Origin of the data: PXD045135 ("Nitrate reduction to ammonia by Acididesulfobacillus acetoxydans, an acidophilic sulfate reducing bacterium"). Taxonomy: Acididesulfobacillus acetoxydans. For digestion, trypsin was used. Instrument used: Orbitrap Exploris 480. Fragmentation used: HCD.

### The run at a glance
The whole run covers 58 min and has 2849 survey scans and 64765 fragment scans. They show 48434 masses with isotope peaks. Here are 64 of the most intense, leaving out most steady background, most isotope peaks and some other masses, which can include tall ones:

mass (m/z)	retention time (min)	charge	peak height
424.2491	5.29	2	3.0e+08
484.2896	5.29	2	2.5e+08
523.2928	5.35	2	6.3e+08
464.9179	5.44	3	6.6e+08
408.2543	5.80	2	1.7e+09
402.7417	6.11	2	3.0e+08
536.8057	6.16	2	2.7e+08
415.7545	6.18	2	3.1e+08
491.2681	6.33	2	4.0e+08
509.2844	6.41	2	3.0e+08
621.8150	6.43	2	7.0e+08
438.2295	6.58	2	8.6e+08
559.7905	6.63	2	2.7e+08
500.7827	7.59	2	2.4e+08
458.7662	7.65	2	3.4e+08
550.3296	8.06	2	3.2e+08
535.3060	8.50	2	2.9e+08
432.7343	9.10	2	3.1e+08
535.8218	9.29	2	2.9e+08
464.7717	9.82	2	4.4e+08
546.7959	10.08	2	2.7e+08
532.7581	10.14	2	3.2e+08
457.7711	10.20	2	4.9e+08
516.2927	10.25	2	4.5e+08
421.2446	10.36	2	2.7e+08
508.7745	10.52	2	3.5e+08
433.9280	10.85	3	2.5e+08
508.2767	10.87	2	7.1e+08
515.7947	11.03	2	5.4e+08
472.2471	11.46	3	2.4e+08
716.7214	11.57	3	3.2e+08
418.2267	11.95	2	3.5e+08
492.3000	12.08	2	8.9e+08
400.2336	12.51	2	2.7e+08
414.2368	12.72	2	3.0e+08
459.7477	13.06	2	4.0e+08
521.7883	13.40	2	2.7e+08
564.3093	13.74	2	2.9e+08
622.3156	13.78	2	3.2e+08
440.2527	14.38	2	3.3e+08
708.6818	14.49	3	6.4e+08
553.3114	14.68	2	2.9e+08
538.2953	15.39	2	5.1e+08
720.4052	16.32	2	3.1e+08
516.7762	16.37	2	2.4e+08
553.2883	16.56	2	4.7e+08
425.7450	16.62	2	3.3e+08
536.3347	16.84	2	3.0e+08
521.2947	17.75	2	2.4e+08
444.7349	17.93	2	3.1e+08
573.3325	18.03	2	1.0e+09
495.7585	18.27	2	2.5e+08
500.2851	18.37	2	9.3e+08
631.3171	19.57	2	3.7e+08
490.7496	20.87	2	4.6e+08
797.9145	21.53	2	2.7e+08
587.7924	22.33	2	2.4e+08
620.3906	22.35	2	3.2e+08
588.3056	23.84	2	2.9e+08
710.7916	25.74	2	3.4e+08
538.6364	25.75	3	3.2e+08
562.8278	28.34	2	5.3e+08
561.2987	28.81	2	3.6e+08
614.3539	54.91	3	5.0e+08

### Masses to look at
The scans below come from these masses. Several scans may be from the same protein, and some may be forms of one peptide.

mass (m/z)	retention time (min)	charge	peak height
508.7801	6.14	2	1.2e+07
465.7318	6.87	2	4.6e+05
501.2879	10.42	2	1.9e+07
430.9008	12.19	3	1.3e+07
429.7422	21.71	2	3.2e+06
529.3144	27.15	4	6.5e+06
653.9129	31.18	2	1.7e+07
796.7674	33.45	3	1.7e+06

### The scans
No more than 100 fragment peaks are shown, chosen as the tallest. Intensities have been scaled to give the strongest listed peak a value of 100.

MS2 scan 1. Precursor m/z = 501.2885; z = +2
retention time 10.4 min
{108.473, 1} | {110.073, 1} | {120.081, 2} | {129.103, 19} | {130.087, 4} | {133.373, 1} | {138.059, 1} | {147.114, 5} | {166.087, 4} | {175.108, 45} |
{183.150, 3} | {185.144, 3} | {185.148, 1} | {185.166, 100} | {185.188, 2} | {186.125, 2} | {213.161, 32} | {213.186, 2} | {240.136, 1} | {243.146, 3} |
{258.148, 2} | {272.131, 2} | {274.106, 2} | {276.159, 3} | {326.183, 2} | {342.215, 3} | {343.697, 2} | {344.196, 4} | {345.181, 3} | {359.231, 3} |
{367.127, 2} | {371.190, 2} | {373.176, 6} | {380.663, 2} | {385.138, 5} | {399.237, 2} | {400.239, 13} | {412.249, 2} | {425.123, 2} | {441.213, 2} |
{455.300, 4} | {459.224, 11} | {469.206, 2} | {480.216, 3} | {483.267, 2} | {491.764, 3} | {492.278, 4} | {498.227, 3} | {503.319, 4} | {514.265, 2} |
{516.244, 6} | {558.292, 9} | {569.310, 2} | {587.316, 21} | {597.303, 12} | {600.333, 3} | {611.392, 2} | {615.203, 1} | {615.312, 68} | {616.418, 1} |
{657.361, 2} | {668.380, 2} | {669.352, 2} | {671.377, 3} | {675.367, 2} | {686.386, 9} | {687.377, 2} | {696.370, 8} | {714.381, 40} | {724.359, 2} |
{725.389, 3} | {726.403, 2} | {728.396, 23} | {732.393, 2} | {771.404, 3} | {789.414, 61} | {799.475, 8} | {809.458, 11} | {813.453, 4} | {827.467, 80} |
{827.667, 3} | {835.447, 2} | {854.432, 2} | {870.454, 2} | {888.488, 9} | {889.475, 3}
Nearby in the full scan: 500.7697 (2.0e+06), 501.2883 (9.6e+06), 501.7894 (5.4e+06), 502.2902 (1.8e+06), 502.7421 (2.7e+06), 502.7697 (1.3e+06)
Possible sequences: {"LVGGKTDGVVG": "very high, 99%"}
Identified fragments: 175.108 y2 | 185.166 a2 | 186.125 GK internal | 213.161 b2 | 243.146 GGK internal | 274.106 TDG internal | 342.215 VGGK internal | 344.196 GGKT internal | 345.181 KTD internal | 373.176 TDGV internal | 455.300 b5 | 492.278 precursor-18^2 | 657.361 y7-18 | 671.377 b7 | 675.367 y7 | 714.381 y8-18 | 728.396 b8 | 732.393 y8 | 771.404 y9-18 | 789.414 y9 | 799.475 a9 | 809.458 b9-18 | 827.467 b9 | 888.488 y10

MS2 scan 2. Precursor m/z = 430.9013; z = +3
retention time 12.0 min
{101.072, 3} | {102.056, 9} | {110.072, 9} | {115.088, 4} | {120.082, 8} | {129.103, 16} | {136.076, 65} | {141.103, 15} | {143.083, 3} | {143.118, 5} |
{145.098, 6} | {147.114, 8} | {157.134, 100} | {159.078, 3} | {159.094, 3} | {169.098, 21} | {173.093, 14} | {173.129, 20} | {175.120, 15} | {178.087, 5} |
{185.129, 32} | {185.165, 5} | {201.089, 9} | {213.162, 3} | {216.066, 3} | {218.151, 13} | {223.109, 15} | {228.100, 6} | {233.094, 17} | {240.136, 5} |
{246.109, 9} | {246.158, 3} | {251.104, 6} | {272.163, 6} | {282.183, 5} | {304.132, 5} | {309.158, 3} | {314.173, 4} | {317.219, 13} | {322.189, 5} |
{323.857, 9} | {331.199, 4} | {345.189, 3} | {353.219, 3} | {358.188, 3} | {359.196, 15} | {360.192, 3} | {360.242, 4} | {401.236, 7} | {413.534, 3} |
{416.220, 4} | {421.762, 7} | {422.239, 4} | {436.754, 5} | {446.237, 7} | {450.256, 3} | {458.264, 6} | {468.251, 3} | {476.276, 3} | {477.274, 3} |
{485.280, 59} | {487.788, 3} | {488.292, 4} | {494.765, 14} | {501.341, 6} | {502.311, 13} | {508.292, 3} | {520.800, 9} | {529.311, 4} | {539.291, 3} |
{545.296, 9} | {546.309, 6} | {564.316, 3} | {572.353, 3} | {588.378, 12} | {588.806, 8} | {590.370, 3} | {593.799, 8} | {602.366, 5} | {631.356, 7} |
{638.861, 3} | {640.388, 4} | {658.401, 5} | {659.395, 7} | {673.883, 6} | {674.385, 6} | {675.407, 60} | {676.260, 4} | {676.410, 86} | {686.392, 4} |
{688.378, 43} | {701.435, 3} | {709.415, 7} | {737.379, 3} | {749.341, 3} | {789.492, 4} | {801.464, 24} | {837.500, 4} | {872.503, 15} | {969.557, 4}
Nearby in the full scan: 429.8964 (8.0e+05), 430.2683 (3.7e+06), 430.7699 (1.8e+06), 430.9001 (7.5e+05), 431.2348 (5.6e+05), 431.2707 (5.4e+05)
Possible sequences: {"YSAPALGEAAGKR": "very high, 99%"}
Identified fragments: 102.056 E immonium | 136.076 Y immonium | 175.120 y1 | 223.109 a2 | 233.094 b2-18 | 240.136 APA internal | 251.104 b2 | 282.183 PAL internal | 304.132 b3-18 | 323.857 y10^3 | 353.219 APAL internal | 360.242 y3 | 401.236 y8^2 | 436.754 y9^2 | 468.251 PALGE internal | 476.276 y10-18^2 | 485.280 y10^2 | 502.311 y5 | 520.800 y11^2 | 564.316 y12^2 | 631.356 y6 | 688.378 y7 | 801.464 y8 | 872.503 y9 | 969.557 y10

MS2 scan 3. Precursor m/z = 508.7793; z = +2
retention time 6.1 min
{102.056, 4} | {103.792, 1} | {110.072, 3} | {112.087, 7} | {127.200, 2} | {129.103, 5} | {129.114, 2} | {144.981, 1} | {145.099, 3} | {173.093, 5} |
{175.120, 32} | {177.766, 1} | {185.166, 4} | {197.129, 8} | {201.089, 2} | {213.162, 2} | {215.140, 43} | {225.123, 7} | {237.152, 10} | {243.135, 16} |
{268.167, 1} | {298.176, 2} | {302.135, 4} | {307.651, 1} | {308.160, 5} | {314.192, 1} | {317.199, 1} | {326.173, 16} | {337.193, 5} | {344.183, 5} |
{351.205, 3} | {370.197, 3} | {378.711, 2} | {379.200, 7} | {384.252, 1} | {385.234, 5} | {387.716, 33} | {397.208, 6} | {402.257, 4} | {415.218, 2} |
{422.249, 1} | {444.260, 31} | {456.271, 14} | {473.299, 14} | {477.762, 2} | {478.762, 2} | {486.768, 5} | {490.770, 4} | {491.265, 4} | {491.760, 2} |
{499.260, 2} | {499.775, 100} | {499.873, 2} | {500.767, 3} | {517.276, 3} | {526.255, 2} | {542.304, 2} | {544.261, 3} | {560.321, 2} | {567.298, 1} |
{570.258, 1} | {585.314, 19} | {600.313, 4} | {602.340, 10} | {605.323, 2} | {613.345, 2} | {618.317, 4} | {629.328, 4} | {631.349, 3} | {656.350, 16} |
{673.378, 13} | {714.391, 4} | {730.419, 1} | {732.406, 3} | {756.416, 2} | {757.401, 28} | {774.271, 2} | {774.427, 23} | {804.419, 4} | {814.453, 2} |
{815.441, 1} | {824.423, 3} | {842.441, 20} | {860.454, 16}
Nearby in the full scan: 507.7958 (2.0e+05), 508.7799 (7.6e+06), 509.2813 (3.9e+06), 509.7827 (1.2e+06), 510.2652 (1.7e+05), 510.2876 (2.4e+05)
Possible sequences: {"ELTAEAARR": "very high, 99%"}
Identified fragments: 102.056 a1 | 112.087 R-17 immonium | 129.114 R immonium | 145.099 TA-28 internal | 173.093 TA internal | 175.120 y1 | 201.089 AE internal | 215.140 a2 | 225.123 b2-18 | 237.152 y4^2 | 243.135 b2 | 302.135 TAE internal | 314.192 y2-17 | 326.173 b3-18 | 337.193 y6^2 | 344.183 b3 | 378.711 y7-18^2 | 379.200 y7-17^2 | 384.252 y3-18 | 385.234 y3-17 | 387.716 y7^2 | 397.208 b4-18 | 402.257 y3 | 415.218 b4 | 444.260 y8^2 | 456.271 y4-17 | 473.299 y4 | 499.775 precursor-18^2 | 526.255 b5-18 | 544.261 b5 | 585.314 y5-17 | 602.340 y5 | 656.350 y6-17 | 673.378 y6 | 756.416 y7-18 | 757.401 y7-17 | 774.427 y7 | 824.423 b8-18 | 842.441 b8

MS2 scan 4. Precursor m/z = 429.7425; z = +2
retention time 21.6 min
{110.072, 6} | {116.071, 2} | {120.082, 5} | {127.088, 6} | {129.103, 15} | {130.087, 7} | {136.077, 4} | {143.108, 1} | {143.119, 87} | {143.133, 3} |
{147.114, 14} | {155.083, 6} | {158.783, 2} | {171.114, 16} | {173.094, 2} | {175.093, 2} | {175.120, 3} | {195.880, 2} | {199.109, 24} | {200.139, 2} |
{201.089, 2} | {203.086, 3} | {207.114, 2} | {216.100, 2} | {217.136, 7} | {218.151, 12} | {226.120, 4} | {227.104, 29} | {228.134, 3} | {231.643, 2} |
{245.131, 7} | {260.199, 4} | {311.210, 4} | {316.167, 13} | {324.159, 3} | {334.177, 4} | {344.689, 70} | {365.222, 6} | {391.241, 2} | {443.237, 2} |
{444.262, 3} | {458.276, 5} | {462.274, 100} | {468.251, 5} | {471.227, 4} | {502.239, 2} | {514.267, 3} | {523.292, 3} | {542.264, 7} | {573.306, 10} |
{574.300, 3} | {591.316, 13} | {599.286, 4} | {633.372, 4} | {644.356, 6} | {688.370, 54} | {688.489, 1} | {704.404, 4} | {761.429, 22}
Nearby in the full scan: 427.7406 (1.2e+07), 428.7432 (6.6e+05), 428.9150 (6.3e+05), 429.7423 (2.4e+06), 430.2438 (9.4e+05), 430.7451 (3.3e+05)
Possible sequences: {"GLPEPFAK": "very high, 99%"}
Identified fragments: 120.082 F immonium | 129.103 y1-18 | 130.087 y1-17 | 143.119 a2 | 147.114 y1 | 171.114 b2 | 199.109 PE-28 internal | 200.139 y2-18 | 217.136 PF-28 internal | 218.151 y2 | 227.104 PE internal | 231.643 y4^2 | 245.131 PF internal | 316.167 PFA internal | 324.159 PEP internal | 344.689 y6^2 | 365.222 y3 | 444.262 y4-18 | 462.274 y4 | 471.227 PEPF internal | 542.264 PEPFA internal | 573.306 y5-18 | 591.316 y5 | 688.370 y6

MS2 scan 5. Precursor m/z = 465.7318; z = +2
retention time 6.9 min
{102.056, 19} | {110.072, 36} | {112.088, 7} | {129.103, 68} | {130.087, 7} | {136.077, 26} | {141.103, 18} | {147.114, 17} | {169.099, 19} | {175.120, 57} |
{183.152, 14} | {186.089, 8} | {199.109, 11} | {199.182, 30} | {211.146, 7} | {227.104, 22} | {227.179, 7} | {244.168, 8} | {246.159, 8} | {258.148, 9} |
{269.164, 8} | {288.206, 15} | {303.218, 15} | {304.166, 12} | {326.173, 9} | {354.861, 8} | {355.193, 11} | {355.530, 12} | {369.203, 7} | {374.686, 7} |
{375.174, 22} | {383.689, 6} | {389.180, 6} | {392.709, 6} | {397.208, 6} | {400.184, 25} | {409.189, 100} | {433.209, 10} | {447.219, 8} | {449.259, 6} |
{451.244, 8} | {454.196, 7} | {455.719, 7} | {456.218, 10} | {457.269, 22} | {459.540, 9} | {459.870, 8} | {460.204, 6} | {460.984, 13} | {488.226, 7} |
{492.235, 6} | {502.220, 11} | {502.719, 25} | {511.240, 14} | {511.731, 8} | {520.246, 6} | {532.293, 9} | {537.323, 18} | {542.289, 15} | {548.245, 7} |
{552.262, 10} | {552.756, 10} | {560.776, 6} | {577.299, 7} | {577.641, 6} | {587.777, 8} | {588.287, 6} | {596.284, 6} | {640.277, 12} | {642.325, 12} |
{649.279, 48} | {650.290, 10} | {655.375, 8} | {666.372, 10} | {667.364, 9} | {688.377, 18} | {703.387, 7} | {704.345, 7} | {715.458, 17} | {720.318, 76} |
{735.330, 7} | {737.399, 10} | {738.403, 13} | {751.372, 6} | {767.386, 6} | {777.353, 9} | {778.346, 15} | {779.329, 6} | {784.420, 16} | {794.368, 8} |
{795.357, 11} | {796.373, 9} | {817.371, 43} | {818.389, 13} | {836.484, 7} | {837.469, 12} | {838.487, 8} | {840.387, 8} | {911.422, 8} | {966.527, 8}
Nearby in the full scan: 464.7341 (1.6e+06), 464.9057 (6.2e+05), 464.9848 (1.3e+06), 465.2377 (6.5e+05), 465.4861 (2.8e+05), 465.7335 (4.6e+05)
Possible sequences: {"LPATDEER": "very high, 99%"}
Identified fragments: 102.056 E immonium | 112.088 R-17 immonium | 175.120 y1 | 183.152 a2 | 211.146 b2 | 304.166 y2 | 400.184 y7-18^2 | 409.189 y7^2 | 433.209 y3 | 649.279 y5 | 720.318 y6 | 817.371 y7

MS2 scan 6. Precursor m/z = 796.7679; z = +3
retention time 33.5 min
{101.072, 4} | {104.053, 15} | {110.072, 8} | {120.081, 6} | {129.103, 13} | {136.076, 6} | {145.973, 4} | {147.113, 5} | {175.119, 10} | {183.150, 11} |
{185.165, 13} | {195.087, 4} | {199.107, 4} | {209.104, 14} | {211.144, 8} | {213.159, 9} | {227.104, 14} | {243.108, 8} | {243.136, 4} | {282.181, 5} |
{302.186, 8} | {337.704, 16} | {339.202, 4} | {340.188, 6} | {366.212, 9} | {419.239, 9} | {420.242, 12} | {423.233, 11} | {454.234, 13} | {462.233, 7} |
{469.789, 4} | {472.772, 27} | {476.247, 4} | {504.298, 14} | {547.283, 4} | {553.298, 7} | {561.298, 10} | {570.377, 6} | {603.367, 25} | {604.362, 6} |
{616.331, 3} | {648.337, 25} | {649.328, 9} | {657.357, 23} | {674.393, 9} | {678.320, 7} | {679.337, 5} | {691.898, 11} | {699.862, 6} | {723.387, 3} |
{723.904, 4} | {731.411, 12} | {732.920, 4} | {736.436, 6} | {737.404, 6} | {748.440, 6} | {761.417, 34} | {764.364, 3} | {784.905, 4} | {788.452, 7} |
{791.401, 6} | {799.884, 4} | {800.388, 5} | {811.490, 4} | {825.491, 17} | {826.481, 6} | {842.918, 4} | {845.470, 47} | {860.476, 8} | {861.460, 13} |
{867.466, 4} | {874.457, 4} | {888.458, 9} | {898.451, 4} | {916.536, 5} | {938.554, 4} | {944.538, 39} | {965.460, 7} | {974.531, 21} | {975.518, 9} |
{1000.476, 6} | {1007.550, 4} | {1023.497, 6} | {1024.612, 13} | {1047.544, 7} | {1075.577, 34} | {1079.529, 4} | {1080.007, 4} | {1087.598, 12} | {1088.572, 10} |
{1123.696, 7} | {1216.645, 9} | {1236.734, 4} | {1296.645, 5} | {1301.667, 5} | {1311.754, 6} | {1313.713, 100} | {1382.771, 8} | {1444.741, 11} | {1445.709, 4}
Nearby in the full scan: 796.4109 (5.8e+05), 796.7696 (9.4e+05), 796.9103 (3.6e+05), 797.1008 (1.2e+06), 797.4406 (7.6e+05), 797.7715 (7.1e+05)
Possible sequences: {"HAPVVVAGNVMPELNVLSVESAR": "very high, 99%"}
Identified fragments: 104.053 M immonium | 110.072 H immonium | 175.119 y1 | 199.107 PE-28 internal | 209.104 b2 | 227.104 PE internal | 243.108 AGN internal | 243.136 EL internal | 302.186 b6^2 | 337.704 b7^2 | 340.188 PEL internal | 366.212 b8^2 | 423.233 b9^2 | 454.234 PELN internal | 462.233 y4 | 472.772 b10^2 | 504.298 b5 | 553.298 PELNV internal | 561.298 y5 | 603.367 b6 | 648.337 y6 | 657.357 y12^2 | 674.393 b7 | 731.411 b8 | 761.417 y7 | 845.470 b9 | 860.476 y8 | 916.536 a10 | 944.538 b10 | 974.531 y9 | 1075.577 b11 | 1087.598 y10 | 1216.645 y11 | 1301.667 b13 | 1313.713 y12 | 1444.741 y13
Probable co-eluting peptide: LVLRDIDISSAAGWSPHDYPTPLMAGTGNK/4 at m/z 796.41, with 147.113 y1 | 213.159 b2 | 476.247 y5 | 547.283 y6 | 825.491 b7 | 888.458 y9

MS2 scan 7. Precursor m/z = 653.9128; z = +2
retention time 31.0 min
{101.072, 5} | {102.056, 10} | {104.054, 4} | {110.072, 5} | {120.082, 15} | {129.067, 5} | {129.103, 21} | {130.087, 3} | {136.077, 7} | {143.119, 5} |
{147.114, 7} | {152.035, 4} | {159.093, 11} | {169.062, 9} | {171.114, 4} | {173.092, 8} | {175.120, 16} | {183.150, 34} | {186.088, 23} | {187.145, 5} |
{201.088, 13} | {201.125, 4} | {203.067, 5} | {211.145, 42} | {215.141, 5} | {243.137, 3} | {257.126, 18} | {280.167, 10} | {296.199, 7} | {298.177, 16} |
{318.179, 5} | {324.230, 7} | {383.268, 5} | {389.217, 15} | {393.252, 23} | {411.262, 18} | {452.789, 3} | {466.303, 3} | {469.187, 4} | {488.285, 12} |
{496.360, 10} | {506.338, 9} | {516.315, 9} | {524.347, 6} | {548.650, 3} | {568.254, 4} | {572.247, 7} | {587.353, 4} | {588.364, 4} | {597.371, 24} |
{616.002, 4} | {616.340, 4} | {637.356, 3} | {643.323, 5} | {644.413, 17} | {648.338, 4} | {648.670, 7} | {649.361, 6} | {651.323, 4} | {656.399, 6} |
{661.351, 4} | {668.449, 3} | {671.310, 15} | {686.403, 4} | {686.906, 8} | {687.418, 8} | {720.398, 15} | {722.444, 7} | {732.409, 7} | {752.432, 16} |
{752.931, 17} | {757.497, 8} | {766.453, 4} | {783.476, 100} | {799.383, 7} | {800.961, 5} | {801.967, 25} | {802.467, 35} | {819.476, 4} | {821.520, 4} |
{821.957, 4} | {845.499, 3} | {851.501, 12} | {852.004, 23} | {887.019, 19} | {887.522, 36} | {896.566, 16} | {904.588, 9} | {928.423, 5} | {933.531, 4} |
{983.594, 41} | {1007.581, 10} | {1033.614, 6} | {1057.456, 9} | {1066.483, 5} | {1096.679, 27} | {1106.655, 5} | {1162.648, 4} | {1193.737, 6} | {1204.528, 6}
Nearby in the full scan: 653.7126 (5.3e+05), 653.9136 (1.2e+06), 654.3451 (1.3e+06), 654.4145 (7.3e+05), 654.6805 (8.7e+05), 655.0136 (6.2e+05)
Possible sequences: {"LPLSLPVVVAGNK": "very high, 99%"}
Identified fragments: 129.103 y1-18 | 130.087 y1-17 | 147.114 y1 | 183.150 a2 | 211.145 b2 | 280.167 PLS-18 internal | 296.199 PVV internal | 298.177 PLS internal | 318.179 y3 | 324.230 b3 | 383.268 a4 | 389.217 y4 | 393.252 b4-18 | 411.262 b4 | 466.303 PVVVA internal | 488.285 y5 | 506.338 b5-18 | 524.347 b5 | 587.353 y6 | 588.364 y12-18^2 | 597.371 y12^2 | 766.453 y8-17 | 783.476 y8 | 896.566 y9 | 983.594 y10 | 1096.679 y11 | 1193.737 y12
Probable co-eluting peptide: DRENGVQEEFIKEVLR/3 at m/z 654.35, with 175.120 y1 | 516.315 y4 | 572.247 b5 | 644.413 y5 | 671.310 b6 | 757.497 y6 | 928.423 b8 | 1033.614 y8 | 1057.456 b9 | 1162.648 y9 | 1204.528 b10

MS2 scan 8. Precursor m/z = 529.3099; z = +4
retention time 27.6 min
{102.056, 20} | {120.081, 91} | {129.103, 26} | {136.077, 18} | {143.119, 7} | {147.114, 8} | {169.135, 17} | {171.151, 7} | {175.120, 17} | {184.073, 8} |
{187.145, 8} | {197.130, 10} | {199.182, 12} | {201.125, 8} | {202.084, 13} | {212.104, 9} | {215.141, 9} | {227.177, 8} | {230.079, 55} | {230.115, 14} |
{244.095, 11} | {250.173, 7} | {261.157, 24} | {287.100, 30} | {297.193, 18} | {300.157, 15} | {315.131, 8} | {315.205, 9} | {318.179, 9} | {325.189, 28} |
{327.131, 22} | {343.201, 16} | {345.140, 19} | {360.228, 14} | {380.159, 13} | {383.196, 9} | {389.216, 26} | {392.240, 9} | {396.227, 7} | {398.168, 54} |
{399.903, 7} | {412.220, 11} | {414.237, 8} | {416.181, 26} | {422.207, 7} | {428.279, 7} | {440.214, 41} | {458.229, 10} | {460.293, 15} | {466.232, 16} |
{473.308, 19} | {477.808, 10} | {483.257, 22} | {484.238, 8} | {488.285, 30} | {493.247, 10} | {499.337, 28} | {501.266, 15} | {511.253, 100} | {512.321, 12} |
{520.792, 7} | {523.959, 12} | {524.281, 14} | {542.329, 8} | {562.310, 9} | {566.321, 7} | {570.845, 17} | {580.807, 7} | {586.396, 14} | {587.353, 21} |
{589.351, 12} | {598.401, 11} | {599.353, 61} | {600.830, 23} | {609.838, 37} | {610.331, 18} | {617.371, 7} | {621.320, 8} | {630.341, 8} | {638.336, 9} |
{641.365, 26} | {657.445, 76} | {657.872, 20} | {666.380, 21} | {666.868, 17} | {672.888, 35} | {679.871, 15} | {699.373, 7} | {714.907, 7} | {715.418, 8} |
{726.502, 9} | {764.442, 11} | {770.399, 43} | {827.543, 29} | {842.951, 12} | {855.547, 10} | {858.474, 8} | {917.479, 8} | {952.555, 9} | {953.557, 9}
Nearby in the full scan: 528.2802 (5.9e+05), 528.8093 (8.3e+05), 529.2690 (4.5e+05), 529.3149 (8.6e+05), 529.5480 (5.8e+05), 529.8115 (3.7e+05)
Relative to scan 7, this peptide measures about 807.40 Da heavier. Shared peaks include that scan's y1, y3, y4, y5 and y6.
Possible sequences: {"NAEHLSRLPLSLPVVVAGNK": "very high, 99%"}
Identified fragments: 102.056 E immonium | 129.103 y1-18 | 147.114 y1 | 261.157 y2 | 315.131 b3 | 318.179 y3 | 389.216 y4 | 392.240 y8^2 | 488.285 y5 | 501.266 b9-17^2 | 566.321 b10^2 | 587.353 y6 | 600.830 b11-18^2 | 609.838 b11^2 | 657.872 b12-17^2 | 666.380 b12^2 | 714.907 b13^2 | 764.442 b14^2
Probable co-eluting peptide: LRLEEEFGGEVEKVPVKR/4 at m/z 529.30, with 175.120 y1 | 499.337 y4 | 512.321 b4 | 641.365 b5 | 726.502 y6 | 855.547 y7 | 917.479 b7

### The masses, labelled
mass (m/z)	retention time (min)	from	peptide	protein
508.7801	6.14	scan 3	ELTAEAARR	Protein MutL (A0A8S0WKN9)
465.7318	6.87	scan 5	LPATDEER	Protein MutL (A0A8S0WKN9)
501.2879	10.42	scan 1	LVGGKTDGVVG	Protein MutL (A0A8S0WKN9)
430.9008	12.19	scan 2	YSAPALGEAAGKR	Protein MutL (A0A8S0WKN9)
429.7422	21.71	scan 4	GLPEPFAK	Protein MutL (A0A8S0WKN9)
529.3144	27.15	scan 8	NAEHLSRLPLSLPVVVAGNK	Protein MutL (A0A8S0WKN9)
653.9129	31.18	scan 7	LPLSLPVVVAGNK	Protein MutL (A0A8S0WKN9)
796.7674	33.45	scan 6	HAPVVVAGNVMPELNVLSVESAR	Protein MutL (A0A8S0WKN9)

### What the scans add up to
- Scans 1, 2, 3, 4, 5, 6, 7 and 8: 8 peptides of Protein MutL (DEACI_0130, A0A8S0WKN9). These scans cover residues 83-91, 141-160, 174-196, 280-287, 298-310, 336-343 and 459-469 of its 469 residues.